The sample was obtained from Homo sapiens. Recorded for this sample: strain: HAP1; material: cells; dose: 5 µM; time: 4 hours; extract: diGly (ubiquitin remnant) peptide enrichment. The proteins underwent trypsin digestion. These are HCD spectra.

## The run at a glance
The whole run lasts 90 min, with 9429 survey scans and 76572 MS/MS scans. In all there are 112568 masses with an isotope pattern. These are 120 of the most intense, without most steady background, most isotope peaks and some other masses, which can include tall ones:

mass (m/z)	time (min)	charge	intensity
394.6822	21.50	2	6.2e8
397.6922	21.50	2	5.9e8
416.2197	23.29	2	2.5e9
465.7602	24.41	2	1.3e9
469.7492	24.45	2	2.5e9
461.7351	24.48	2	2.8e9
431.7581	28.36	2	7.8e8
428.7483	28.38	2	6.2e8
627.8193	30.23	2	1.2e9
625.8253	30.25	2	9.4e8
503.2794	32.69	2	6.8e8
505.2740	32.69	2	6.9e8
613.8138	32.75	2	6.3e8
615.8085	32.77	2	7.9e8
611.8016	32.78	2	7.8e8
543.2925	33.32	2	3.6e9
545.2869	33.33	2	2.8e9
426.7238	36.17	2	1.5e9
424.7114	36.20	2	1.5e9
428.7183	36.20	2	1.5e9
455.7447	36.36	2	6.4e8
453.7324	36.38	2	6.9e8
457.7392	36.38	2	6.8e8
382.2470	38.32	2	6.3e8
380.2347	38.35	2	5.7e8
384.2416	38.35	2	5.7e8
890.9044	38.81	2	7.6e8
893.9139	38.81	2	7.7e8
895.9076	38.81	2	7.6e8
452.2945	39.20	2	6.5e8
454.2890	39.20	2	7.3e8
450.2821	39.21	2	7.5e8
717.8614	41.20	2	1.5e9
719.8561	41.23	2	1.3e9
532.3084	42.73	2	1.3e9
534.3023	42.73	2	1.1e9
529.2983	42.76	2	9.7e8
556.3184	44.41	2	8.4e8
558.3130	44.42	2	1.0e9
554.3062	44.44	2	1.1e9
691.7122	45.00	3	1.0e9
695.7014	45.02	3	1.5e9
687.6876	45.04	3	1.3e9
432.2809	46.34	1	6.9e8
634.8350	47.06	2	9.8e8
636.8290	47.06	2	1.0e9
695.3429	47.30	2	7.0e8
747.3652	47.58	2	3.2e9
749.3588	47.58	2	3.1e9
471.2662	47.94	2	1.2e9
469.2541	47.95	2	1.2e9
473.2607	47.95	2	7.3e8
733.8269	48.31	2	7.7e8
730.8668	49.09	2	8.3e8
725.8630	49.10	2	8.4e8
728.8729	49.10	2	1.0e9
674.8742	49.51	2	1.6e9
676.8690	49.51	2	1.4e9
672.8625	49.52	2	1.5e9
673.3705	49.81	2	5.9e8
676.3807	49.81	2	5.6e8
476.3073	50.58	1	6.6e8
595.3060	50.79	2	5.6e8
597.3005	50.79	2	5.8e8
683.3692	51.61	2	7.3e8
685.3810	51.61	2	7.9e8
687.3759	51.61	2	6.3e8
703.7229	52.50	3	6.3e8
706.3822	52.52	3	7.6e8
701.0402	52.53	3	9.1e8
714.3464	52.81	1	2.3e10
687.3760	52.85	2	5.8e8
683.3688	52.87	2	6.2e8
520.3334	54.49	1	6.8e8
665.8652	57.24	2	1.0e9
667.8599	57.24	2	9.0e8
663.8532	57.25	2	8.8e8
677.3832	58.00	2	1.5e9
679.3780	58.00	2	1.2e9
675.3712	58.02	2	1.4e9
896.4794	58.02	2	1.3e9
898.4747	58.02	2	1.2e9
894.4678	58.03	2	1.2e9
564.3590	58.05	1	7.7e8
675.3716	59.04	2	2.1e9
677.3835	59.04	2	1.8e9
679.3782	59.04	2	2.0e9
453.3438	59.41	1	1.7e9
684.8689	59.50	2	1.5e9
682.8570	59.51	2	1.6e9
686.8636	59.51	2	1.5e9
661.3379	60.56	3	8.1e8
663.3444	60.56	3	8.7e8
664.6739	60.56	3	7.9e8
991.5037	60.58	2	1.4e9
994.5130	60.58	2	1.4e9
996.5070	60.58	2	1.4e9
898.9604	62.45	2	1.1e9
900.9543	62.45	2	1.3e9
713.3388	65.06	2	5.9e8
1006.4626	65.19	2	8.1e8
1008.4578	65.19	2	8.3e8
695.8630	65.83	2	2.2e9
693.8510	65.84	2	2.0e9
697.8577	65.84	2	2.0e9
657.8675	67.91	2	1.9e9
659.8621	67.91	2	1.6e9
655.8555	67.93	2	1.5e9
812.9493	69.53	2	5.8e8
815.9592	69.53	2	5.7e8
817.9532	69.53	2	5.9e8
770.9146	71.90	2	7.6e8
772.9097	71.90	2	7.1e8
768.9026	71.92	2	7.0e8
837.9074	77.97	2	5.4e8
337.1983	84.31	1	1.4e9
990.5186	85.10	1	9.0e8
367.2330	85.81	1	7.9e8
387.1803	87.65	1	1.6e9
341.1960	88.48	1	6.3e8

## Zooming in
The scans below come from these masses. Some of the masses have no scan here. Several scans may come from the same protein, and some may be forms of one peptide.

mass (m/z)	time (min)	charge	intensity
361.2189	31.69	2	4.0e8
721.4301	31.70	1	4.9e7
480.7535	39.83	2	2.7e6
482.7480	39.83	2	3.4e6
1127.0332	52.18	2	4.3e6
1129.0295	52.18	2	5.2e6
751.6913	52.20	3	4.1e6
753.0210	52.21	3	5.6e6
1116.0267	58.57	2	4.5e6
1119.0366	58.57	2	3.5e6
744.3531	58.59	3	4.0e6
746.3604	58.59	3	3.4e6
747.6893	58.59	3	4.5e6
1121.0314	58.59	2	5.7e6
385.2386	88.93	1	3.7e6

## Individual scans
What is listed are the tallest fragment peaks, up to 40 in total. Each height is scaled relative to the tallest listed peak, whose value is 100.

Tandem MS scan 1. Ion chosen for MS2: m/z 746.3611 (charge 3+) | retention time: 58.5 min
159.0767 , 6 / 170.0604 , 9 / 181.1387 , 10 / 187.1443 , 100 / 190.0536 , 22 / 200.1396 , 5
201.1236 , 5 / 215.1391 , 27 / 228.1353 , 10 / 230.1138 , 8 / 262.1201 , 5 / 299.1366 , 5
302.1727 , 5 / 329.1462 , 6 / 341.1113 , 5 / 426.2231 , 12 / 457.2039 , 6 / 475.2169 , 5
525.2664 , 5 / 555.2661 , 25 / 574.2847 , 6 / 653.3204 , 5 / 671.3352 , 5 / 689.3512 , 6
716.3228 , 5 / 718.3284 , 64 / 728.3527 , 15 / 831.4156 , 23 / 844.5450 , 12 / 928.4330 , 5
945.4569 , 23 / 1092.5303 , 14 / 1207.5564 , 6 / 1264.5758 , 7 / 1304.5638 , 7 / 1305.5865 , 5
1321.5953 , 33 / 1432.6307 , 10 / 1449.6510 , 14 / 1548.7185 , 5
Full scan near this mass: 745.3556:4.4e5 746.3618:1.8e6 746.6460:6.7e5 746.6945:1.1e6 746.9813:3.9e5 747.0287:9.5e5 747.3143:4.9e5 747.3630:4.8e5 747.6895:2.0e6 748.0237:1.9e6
Fragment matches:
y1 181.1387
y3 426.2231
y4 555.2661
y5 718.3284
y6 831.4156
y7 945.4569
y8 1092.5303
y9 1207.5564
y10 1264.5758
y11 1321.5953
y12 1449.6510
y13 1548.7185
b2 215.1391
b3 302.1727
b7 689.3512
y7-NH3 928.4330
y11-NH3 1304.5638
y12-NH3 1432.6307
y12-H2O²⁺ 716.3228
b7-H2O 671.3352
a2 187.1443
int SA 159.0767
int QV-CO 200.1396
int IS 201.1236
int QV 228.1353
int TQ 230.1138
int FN 262.1201
Best candidate: TISASTQVQGGDFNLYENMR(+6)
Probability: 99%
Source protein: Dihydropyrimidinase-related protein 5 (DPYSL5, Q9BPU6)

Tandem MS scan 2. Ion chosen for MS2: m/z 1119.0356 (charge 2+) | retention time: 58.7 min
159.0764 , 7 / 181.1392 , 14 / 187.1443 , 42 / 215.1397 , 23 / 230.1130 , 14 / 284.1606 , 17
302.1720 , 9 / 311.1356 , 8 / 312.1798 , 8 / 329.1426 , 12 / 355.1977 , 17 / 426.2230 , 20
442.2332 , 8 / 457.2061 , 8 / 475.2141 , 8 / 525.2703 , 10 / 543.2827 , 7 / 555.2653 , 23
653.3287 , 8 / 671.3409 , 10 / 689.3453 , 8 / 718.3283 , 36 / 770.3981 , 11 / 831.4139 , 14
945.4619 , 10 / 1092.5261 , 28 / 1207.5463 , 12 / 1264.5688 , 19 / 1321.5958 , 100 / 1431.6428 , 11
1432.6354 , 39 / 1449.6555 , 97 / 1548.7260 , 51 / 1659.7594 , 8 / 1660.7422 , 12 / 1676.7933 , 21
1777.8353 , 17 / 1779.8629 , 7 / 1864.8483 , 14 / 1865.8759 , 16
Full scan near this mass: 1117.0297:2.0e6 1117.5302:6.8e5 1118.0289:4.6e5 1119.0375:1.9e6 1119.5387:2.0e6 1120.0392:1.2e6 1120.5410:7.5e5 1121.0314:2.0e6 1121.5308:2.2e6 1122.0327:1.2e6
Same neutral mass as scan 1, in a different charge state and at about the same time. The peaks in common include scan 1's y6, y7, y8, y9, y10, y11, y12 and y13.
Fragment matches:
y1 181.1392
y2 312.1798
y3 426.2230
y4 555.2653
y5 718.3283
y6 831.4139
y7 945.4619
y8 1092.5261
y9 1207.5463
y10 1264.5688
y11 1321.5958
y12 1449.6555
y13 1548.7260
y14 1676.7933
y15 1777.8353
y16 1864.8483
b2 215.1397
b3 302.1720
b7 689.3453
y12-H2O 1431.6428
y12-NH3 1432.6354
y14-NH3 1659.7594
b3-H2O 284.1606
b4-H2O 355.1977
b5-H2O 442.2332
b6-H2O 543.2827
b7-H2O 671.3409
b8-H2O 770.3981
a2 187.1443
int SA 159.0764
int TQ 230.1130
Best candidate: TISASTQVQGGDFNLYENMR(+6)
Probability: 99%
Source protein: Dihydropyrimidinase-related protein 5 (DPYSL5, Q9BPU6)

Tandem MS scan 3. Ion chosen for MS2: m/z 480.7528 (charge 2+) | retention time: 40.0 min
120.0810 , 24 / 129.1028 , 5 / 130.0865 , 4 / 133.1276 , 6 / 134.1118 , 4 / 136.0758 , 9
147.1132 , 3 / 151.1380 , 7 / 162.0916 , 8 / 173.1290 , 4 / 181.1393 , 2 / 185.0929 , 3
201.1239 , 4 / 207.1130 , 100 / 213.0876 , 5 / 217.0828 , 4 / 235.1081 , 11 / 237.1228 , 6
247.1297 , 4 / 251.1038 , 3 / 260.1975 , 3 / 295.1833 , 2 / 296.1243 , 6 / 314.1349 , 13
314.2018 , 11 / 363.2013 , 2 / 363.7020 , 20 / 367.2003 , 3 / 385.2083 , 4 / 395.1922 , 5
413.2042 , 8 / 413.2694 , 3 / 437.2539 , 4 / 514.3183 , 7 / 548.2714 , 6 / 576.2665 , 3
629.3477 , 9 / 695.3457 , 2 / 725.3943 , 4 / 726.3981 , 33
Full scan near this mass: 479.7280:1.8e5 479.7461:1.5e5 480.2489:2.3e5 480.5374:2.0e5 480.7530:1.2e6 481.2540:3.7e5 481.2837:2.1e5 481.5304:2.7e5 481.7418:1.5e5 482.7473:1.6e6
Fragment matches:
y1 151.1380
y2 314.2018
y3 413.2694
y4 514.3183
y5 629.3477
y6 726.3981
y6²⁺ 363.7020
b2 235.1081
y1-H2O 133.1276
y1-NH3 134.1118
a2 207.1130
int TV-CO 173.1290
int PD-CO 185.0929
int TV 201.1239
int PD 213.0876
int DT 217.0828
int PDT-H2O 296.1243
int PDT 314.1349
int PDTV 413.2042
int PDTVY 576.2665
imm F 120.0810
imm Y 136.0758
Best candidate: SFPDTVYK(+4)
Probability: 99%
Source protein: Dihydropyrimidinase-related protein 5 (DPYSL5, Q9BPU6)

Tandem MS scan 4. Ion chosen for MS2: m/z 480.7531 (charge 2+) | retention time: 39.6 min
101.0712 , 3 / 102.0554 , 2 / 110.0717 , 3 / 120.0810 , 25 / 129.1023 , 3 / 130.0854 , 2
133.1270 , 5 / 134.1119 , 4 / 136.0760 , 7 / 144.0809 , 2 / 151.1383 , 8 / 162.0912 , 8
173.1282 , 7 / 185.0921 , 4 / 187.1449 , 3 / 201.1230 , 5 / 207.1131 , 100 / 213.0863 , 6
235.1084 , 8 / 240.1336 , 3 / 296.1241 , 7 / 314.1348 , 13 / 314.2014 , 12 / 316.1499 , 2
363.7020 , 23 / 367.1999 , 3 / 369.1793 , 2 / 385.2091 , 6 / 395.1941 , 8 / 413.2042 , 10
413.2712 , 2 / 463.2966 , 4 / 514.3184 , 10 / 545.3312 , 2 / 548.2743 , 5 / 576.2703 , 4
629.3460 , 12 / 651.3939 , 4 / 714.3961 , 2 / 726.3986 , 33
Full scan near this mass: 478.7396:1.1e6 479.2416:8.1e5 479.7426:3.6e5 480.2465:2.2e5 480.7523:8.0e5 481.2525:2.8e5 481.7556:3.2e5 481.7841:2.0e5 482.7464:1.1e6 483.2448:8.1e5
Same precursor as scan 3 and at about the same time. Shared peaks include that scan's b2, y1, y2, y3, y4, y5, y6 and y6²⁺.
Fragment matches:
y1 151.1383
y2 314.2014
y3 413.2712
y4 514.3184
y5 629.3460
y6 726.3986
y6²⁺ 363.7020
b2 235.1084
y1-H2O 133.1270
y1-NH3 134.1119
a2 207.1131
int TV-CO 173.1282
int PD-CO 185.0921
int TV 201.1230
int PD 213.0863
int PDT-H2O 296.1241
int PDT 314.1348
int DTV 316.1499
int PDTV 413.2042
int PDTVY 576.2703
imm F 120.0810
imm Y 136.0760
Best candidate: SFPDTVYK(+4)
Probability: 99%
Source protein: Dihydropyrimidinase-related protein 5 (DPYSL5, Q9BPU6)

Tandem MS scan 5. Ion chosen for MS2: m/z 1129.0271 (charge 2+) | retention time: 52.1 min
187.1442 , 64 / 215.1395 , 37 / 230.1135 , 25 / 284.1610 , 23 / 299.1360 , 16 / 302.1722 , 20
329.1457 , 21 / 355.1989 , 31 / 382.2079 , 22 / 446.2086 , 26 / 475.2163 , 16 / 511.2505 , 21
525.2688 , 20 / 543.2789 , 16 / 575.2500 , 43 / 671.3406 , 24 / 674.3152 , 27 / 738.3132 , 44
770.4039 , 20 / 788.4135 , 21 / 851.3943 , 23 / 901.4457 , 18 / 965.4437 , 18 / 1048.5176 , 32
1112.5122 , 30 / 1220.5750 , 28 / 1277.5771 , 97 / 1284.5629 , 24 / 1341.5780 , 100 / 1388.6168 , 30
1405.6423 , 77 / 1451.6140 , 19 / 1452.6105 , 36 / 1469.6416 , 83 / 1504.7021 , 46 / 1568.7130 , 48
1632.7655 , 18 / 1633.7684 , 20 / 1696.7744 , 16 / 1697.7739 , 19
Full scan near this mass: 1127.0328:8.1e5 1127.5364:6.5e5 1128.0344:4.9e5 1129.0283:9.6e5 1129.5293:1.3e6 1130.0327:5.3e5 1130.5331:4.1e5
Relative to scan 1, this peptide measures about 19.98 Da heavier. The peaks in common include that scan's b2 and b3. Shifted by that mass: scan 1's y3 to 446.2086, y4 to 575.2500, y5 to 738.3132, y6 to 851.3943, y7 to 965.4437.
Fragment matches:
y3 446.2086
y4 575.2500
y5 738.3132
y6 851.3943
y7 965.4437
y8 1112.5122
y10 1284.5629
y11 1341.5780
y12 1469.6416
y13 1568.7130
y14 1696.7744
b2 215.1395
b3 302.1722
b8 788.4135
y3-CH4SO 382.2079
y4-CH4SO 511.2505
y5-CH4SO 674.3152
y7-CH4SO 901.4457
y8-CH4SO 1048.5176
y11-CH4SO 1277.5771
y12-CH4SO 1405.6423
y12-H2O 1451.6140
y12-NH3 1452.6105
y13-CH4SO 1504.7021
y14-CH4SO 1632.7655
b3-H2O 284.1610
b4-H2O 355.1989
b6-H2O 543.2789
b7-H2O 671.3406
b8-H2O 770.4039
a2 187.1442
int TQ 230.1135
y14-CH4SO 13C 1633.7684
y14 13C 1697.7739
Best candidate: TISASTQVQGGDFNLYENM(ox)R(+10)
Probability: 99%
Source protein: Dihydropyrimidinase-related protein 5 (DPYSL5, Q9BPU6)

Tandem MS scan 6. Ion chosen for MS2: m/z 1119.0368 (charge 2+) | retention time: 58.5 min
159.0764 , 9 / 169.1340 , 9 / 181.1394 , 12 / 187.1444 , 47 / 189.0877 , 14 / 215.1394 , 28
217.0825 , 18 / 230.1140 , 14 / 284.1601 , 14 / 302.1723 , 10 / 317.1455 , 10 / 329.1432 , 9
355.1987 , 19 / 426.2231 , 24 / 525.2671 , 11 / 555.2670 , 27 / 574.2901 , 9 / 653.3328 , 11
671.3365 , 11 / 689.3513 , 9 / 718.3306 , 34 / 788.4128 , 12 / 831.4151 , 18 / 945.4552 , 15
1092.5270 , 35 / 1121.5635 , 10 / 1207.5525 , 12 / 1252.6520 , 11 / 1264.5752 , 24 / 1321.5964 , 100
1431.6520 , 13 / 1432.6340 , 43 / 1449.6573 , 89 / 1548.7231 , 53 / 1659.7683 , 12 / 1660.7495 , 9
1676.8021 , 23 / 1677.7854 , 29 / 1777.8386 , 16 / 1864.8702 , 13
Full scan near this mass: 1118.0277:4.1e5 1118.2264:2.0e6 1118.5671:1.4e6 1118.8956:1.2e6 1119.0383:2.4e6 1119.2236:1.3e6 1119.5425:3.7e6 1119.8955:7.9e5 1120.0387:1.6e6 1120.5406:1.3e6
The same precursor as scan 2 and at about the same time. The peaks in common include that scan's y8, y9, y10, y11, y12, y13, y15 and y16.
Fragment matches:
y1 181.1394
y3 426.2231
y4 555.2670
y5 718.3306
y6 831.4151
y7 945.4552
y8 1092.5270
y9 1207.5525
y10 1264.5752
y11 1321.5964
y12 1449.6573
y13 1548.7231
y15 1777.8386
y16 1864.8702
b2 215.1394
b3 302.1723
b7 689.3513
b8 788.4128
y12-H2O 1431.6520
y12-NH3 1432.6340
y14-NH3 1659.7683
b3-H2O 284.1601
b4-H2O 355.1987
b7-H2O 671.3365
a2 187.1444
int SA 159.0764
int ST 189.0877
int TQ 230.1140
int STQ 317.1455
Best candidate: TISASTQVQGGDFNLYENMR(+6)
Probability: 99%
Source protein: Dihydropyrimidinase-related protein 5 (DPYSL5, Q9BPU6)

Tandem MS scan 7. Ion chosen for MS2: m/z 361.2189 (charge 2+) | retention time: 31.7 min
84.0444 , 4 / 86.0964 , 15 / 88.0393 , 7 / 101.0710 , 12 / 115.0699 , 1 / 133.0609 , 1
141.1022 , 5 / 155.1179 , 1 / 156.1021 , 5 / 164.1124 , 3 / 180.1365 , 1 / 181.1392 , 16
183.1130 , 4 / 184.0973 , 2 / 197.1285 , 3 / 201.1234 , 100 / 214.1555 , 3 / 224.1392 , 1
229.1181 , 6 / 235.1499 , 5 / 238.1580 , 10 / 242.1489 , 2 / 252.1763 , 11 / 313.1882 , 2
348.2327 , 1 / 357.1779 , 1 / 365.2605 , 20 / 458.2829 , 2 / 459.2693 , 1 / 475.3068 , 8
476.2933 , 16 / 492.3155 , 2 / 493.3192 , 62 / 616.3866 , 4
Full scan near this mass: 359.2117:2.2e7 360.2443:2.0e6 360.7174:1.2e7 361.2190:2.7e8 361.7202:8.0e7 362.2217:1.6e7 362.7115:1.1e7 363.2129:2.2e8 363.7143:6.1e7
Fragment matches:
y1 181.1392
y2 252.1763
y3 365.2605
y5 493.3192
b2 229.1181
b4 357.1779
y1-NH3 164.1124
y2-NH3 235.1499
y3-NH3 348.2327
y5-NH3 476.2933
a1 88.0393
a2 201.1234
int IGA 242.1489
int GAIA 313.1882
imm L/I 86.0964
Best candidate: DIGAIAR(+6)
Probability: 85%
Could also be: DLGALAR(+6) (10%)
Source protein: Dihydropyrimidinase-related protein 5 (DPYSL5, Q9BPU6) (or a close relative)

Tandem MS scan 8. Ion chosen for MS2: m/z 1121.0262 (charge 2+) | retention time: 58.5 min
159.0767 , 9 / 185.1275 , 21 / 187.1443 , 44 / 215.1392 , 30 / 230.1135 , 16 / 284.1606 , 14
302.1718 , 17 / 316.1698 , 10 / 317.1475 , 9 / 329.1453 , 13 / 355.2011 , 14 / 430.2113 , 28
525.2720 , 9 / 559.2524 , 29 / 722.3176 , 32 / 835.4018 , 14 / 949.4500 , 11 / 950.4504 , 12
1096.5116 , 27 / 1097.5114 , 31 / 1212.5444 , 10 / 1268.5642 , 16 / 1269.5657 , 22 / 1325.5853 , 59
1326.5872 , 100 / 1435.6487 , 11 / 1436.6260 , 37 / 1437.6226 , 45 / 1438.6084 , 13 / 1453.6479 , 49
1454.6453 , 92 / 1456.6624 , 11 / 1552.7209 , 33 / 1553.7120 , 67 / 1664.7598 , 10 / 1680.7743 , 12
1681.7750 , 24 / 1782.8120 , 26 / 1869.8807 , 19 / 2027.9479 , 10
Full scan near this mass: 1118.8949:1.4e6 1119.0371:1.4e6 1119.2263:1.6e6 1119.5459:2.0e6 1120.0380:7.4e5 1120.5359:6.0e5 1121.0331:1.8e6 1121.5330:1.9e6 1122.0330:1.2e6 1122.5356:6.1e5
Relative to scan 5, the neutral mass is about 16.00 Da lighter. Shared peaks include scan 5's b2 and b3. Moved by the same mass: that scan's y3 to 430.2113, y4 to 559.2524, y5 to 722.3176, y6 to 835.4018, y7 to 949.4500.
Fragment matches:
y1 185.1275
y2 316.1698
y3 430.2113
y4 559.2524
y5 722.3176
y6 835.4018
y7 949.4500
y8 1096.5116
y10 1268.5642
y11 1325.5853
y12 1453.6479
y13 1552.7209
y14 1680.7743
b2 215.1392
b3 302.1718
y12-NH3 1436.6260
b3-H2O 284.1606
b4-H2O 355.2011
a2 187.1443
int SA 159.0767
int TQ 230.1135
int STQ 317.1475
y7 13C 950.4504
y8 13C 1097.5114
y10 13C 1269.5657
y12-NH3 13C 1437.6226
y14 13C 1681.7750
Best candidate: TISASTQVQGGDFNLYENMR(+10)
Probability: 99%
Source protein: Dihydropyrimidinase-related protein 5 (DPYSL5, Q9BPU6)

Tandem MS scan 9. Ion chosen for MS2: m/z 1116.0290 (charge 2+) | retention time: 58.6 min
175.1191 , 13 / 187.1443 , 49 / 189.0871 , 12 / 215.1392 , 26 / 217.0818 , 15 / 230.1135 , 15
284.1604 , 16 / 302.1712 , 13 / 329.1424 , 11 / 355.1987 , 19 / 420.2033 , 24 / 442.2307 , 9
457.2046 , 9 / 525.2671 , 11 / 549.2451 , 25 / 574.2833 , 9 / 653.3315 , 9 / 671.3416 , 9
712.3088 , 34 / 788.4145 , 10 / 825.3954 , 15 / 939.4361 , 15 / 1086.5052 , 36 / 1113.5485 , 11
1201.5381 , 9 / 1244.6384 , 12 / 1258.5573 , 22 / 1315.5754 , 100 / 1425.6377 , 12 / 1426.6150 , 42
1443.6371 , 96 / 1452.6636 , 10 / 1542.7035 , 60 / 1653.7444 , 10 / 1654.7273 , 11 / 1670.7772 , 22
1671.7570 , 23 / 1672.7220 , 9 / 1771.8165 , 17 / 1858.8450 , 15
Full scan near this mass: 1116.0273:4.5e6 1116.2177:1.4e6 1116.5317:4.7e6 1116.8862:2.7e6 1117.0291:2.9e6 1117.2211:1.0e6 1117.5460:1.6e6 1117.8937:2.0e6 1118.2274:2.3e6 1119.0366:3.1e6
Compared with scan 2, this peptide measures about 6.01 Da lighter. Shared peaks include scan 2's b2 and b3. Moved by the same mass: scan 2's y3 to 420.2033, y4 to 549.2451, y5 to 712.3088, y6 to 825.3954, y7 to 939.4361.
Fragment matches:
y1 175.1191
y3 420.2033
y4 549.2451
y5 712.3088
y6 825.3954
y7 939.4361
y8 1086.5052
y9 1201.5381
y10 1258.5573
y11 1315.5754
y12 1443.6371
y13 1542.7035
y15 1771.8165
y16 1858.8450
b2 215.1392
b3 302.1712
b8 788.4145
y12-NH3 1426.6150
y14-NH3 1653.7444
b3-H2O 284.1604
b4-H2O 355.1987
b5-H2O 442.2307
b7-H2O 671.3416
a2 187.1443
int ST 189.0871
int TQ 230.1135
Best candidate: TISASTQVQGGDFNLYENMR
Probability: 99%
Source protein: Dihydropyrimidinase-related protein 5 (DPYSL5, Q9BPU6)

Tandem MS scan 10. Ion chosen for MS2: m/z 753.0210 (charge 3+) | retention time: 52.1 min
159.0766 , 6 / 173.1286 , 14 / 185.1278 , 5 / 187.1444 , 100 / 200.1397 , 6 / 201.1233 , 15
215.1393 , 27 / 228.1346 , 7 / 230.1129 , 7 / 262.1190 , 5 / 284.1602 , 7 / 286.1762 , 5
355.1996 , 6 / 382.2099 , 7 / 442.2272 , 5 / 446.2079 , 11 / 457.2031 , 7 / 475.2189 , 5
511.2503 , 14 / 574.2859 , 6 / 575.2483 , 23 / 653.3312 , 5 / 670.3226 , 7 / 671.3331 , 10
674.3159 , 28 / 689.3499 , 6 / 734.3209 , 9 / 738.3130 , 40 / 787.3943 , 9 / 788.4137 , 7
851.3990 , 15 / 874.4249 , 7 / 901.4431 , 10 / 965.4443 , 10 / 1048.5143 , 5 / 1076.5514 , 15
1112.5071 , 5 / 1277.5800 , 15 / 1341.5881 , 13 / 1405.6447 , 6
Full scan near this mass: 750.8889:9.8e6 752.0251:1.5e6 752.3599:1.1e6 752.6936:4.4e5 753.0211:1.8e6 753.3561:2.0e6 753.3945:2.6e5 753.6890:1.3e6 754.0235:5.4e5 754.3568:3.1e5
The same neutral mass as scan 5, in a different charge state and at about the same time. Shared peaks include that scan's b8, y3, y4, y5, y6, y7, y8 and y11.
Fragment matches:
y1 185.1278
y3 446.2079
y4 575.2483
y5 738.3130
y6 851.3990
y7 965.4443
y8 1112.5071
y11 1341.5881
b2 215.1393
b7 689.3499
b8 788.4137
y3-CH4SO 382.2099
y4-CH4SO 511.2503
y5-CH4SO 674.3159
y6-CH4SO 787.3943
y7-CH4SO 901.4431
y8-CH4SO 1048.5143
y11-CH4SO 1277.5800
y12-CH4SO 1405.6447
b3-H2O 284.1602
b4-H2O 355.1996
b5-H2O 442.2272
b7-H2O 671.3331
a2 187.1444
int SA 159.0766
int IS-CO 173.1286
int QV-CO 200.1397
int IS 201.1233
int QV 228.1346
int TQ 230.1129
int FN 262.1190
Best candidate: TISASTQVQGGDFNLYENM(ox)R(+10)
Probability: 99%
Source protein: Dihydropyrimidinase-related protein 5 (DPYSL5, Q9BPU6)

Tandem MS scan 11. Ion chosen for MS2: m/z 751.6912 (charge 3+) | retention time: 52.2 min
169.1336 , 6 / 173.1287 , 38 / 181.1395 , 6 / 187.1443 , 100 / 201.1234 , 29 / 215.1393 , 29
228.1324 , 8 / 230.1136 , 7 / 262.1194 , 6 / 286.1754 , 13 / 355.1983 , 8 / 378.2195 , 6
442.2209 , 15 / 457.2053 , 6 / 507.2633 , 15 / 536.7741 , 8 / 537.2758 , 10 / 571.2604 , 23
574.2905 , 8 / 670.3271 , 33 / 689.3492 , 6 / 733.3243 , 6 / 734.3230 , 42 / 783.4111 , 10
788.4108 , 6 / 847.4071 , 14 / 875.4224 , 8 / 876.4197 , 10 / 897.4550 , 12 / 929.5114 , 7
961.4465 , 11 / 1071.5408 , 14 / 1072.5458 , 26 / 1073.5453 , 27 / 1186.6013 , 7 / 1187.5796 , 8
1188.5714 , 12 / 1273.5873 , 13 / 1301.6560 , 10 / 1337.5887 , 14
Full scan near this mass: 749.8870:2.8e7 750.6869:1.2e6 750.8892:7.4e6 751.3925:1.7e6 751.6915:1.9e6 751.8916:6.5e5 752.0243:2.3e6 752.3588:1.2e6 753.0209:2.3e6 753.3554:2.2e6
Compared with scan 1, this peptide measures about 15.99 Da heavier. The peaks in common include scan 1's b2, b7 and y1. Moved by the same mass: that scan's y3 to 442.2209, y4 to 571.2604, y5 to 734.3230, y6 to 847.4071, y7 to 961.4465.
Fragment matches:
y1 181.1395
y3 442.2209
y4 571.2604
y5 734.3230
y6 847.4071
y7 961.4465
y11 1337.5887
y12²⁺ 733.3243
b2 215.1393
b7 689.3492
b8 788.4108
y3-CH4SO 378.2195
y4-CH4SO 507.2633
y5-CH4SO 670.3271
y6-CH4SO 783.4111
y7-CH4SO 897.4550
y11-CH4SO 1273.5873
b4-H2O 355.1983
a2 187.1443
int IS-CO 173.1287
int IS 201.1234
int QV 228.1324
int TQ 230.1136
int FN 262.1194
Best candidate: TISASTQVQGGDFNLYENM(ox)R(+6)
Probability: 99%
Source protein: Dihydropyrimidinase-related protein 5 (DPYSL5, Q9BPU6)

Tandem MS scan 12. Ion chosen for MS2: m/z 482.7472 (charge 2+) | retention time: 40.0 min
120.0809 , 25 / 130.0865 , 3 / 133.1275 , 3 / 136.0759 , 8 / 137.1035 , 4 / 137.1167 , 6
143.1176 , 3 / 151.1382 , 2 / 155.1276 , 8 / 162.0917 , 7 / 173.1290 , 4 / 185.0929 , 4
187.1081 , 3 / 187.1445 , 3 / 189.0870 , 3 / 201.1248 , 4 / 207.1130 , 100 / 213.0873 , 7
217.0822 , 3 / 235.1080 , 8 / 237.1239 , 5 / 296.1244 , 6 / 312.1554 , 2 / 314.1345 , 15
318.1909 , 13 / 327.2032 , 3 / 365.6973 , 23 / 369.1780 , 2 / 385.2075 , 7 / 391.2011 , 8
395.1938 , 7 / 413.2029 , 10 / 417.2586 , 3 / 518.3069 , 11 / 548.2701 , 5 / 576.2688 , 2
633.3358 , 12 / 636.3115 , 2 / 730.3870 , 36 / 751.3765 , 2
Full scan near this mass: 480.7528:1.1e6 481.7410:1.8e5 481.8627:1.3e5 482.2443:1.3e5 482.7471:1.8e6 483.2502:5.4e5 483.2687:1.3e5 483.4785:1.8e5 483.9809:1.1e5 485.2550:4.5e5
Relative to scan 4, the neutral mass is about 3.99 Da heavier. Shared peaks include that scan's b2. Moved by the same mass: scan 4's y1 to 155.1276, y2 to 318.1909, y3 to 417.2586, y4 to 518.3069, y5 to 633.3358.
Fragment matches:
y1 155.1276
y2 318.1909
y3 417.2586
y4 518.3069
y5 633.3358
y6 730.3870
y6²⁺ 365.6973
b2 235.1080
y1-H2O 137.1167
a2 207.1130
int TV-CO 173.1290
int PD-CO 185.0929
int DT-CO 189.0870
int TV 201.1248
int PD 213.0873
int DT 217.0822
int PDT-H2O 296.1244
int PDT 314.1345
int PDTV 413.2029
int PDTVY 576.2688
imm F 120.0809
imm Y 136.0759
Best candidate: SFPDTVYK(+8)
Probability: 99%
Source protein: Dihydropyrimidinase-related protein 5 (DPYSL5, Q9BPU6)

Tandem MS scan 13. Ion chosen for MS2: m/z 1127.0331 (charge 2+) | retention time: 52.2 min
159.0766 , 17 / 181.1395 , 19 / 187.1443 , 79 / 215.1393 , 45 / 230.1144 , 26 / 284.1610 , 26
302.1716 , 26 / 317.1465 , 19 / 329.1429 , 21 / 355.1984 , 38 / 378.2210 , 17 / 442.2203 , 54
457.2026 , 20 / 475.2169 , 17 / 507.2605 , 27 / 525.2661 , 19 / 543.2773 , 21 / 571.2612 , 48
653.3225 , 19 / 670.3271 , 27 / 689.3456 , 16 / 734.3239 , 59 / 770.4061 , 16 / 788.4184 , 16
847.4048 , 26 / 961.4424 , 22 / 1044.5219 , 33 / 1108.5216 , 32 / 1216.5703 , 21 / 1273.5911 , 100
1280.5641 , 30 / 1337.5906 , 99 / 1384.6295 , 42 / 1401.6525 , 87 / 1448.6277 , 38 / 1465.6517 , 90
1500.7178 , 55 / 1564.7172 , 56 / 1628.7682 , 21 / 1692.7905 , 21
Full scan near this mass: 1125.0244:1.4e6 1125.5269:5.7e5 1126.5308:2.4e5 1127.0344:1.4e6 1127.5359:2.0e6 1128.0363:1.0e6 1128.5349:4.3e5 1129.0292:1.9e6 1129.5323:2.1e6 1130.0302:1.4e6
The same neutral mass as scan 11, in a different charge state and at about the same time. The peaks in common include scan 11's b7, b8, y1, y3, y4, y5, y6 and y11.
Fragment matches:
y1 181.1395
y3 442.2203
y4 571.2612
y5 734.3239
y6 847.4048
y8 1108.5216
y10 1280.5641
y11 1337.5906
y12 1465.6517
y13 1564.7172
y14 1692.7905
b2 215.1393
b3 302.1716
b7 689.3456
b8 788.4184
y3-CH4SO 378.2210
y4-CH4SO 507.2605
y5-CH4SO 670.3271
y8-CH4SO 1044.5219
y10-CH4SO 1216.5703
y11-CH4SO 1273.5911
y12-CH4SO 1401.6525
y12-NH3 1448.6277
y13-CH4SO 1500.7178
y14-CH4SO 1628.7682
b3-H2O 284.1610
b4-H2O 355.1984
b6-H2O 543.2773
b8-H2O 770.4061
a2 187.1443
int SA 159.0766
int TQ 230.1144
int STQ 317.1465
Best candidate: TISASTQVQGGDFNLYENM(ox)R(+6)
Probability: 99%
Source protein: Dihydropyrimidinase-related protein 5 (DPYSL5, Q9BPU6)

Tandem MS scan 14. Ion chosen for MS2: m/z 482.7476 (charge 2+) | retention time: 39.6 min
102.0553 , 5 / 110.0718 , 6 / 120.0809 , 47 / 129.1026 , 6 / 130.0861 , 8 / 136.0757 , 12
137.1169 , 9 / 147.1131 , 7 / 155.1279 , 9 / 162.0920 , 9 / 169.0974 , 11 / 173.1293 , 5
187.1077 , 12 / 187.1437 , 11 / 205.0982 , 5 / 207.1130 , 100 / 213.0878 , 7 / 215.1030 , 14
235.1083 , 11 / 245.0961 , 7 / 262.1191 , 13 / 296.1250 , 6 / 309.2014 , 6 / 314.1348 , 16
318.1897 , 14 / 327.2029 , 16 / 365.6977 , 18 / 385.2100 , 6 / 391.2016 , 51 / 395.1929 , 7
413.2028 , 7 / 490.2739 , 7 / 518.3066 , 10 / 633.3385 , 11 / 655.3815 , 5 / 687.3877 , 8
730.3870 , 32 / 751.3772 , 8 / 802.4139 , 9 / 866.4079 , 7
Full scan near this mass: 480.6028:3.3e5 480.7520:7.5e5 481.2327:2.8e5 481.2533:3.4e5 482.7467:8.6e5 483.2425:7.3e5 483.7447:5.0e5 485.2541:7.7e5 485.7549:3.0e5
The same precursor as scan 12 and at about the same time. Shared peaks include that scan's b2, y1, y2, y4, y5, y6 and y6²⁺.
Fragment matches:
y1 155.1279
y2 318.1897
y4 518.3066
y5 633.3385
y6 730.3870
y6²⁺ 365.6977
b2 235.1083
y1-H2O 137.1169
a2 207.1130
int PD 213.0878
int PDT-H2O 296.1250
int PDT 314.1348
int PDTV 413.2028
imm F 120.0809
imm Y 136.0757
Best candidate: SFPDTVYK(+8)
Probability: 99%
Source protein: Dihydropyrimidinase-related protein 5 (DPYSL5, Q9BPU6)

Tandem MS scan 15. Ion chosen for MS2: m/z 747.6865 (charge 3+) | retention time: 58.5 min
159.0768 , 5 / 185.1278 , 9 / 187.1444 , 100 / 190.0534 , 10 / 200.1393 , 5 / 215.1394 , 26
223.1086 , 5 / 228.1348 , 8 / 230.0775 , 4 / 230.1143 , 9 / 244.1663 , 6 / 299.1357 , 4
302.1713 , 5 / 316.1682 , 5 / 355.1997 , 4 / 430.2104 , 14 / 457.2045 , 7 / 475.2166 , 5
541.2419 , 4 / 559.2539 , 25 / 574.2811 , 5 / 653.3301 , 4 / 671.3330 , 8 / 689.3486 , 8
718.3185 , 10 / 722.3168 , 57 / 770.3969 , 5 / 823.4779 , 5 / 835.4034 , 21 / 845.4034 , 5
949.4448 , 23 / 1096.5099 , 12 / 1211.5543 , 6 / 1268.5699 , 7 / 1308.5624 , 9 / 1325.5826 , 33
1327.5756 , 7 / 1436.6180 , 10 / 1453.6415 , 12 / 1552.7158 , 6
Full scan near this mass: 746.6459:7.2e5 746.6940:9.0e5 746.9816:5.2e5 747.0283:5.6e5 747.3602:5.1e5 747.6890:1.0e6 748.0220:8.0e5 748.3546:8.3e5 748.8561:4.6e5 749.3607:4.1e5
The same neutral mass as scan 8, in a different charge state and at about the same time. The peaks in common include that scan's y5, y6, y7, y8, y10, y11, y12 and y13.
Fragment matches:
y1 185.1278
y2 316.1682
y3 430.2104
y4 559.2539
y5 722.3168
y6 835.4034
y7 949.4448
y8 1096.5099
y10 1268.5699
y11 1325.5826
y12 1453.6415
y13 1552.7158
b2 215.1394
b3 302.1713
b7 689.3486
y4-H2O 541.2419
y11-NH3 1308.5624
y12-NH3 1436.6180
y12-H2O²⁺ 718.3185
b4-H2O 355.1997
b7-H2O 671.3330
b8-H2O 770.3969
a2 187.1444
int SA 159.0768
int QV-CO 200.1393
int QV 228.1348
int GGD 230.0775
int TQ 230.1143
Best candidate: TISASTQVQGGDFNLYENMR(+10)
Probability: 99%
Source protein: Dihydropyrimidinase-related protein 5 (DPYSL5, Q9BPU6)

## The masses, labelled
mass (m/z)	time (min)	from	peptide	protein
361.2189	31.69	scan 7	DIGAIAR(+6)	DPYSL5 (or a close relative)
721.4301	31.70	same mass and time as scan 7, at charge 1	DIGAIAR(+6)	DPYSL5 (or a close relative)
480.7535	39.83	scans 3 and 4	SFPDTVYK(+4)	DPYSL5
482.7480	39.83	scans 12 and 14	SFPDTVYK(+8)	DPYSL5
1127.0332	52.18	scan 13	TISASTQVQGGDFNLYENM(ox)R(+6)	DPYSL5
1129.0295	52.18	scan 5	TISASTQVQGGDFNLYENM(ox)R(+10)	DPYSL5
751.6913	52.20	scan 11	TISASTQVQGGDFNLYENM(ox)R(+6)	DPYSL5
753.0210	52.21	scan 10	TISASTQVQGGDFNLYENM(ox)R(+10)	DPYSL5
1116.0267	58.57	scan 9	TISASTQVQGGDFNLYENMR	DPYSL5
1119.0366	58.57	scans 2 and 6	TISASTQVQGGDFNLYENMR(+6)	DPYSL5
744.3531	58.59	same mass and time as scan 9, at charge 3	TISASTQVQGGDFNLYENMR	DPYSL5
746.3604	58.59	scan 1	TISASTQVQGGDFNLYENMR(+6)	DPYSL5
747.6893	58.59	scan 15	TISASTQVQGGDFNLYENMR(+10)	DPYSL5
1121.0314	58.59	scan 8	TISASTQVQGGDFNLYENMR(+10)	DPYSL5
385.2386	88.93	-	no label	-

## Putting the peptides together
- Scans 1, 2, 3, 4, 5, 6, 7, 8, 9, 10, 11, 12, 13, 14 and 15: 3 peptides of Dihydropyrimidinase-related protein 5 (DPYSL5, Q9BPU6). These scans cover residues 183-189, 412-431 and 466-473 of its 564 residues. 1 of the peptides could also come from a close relative.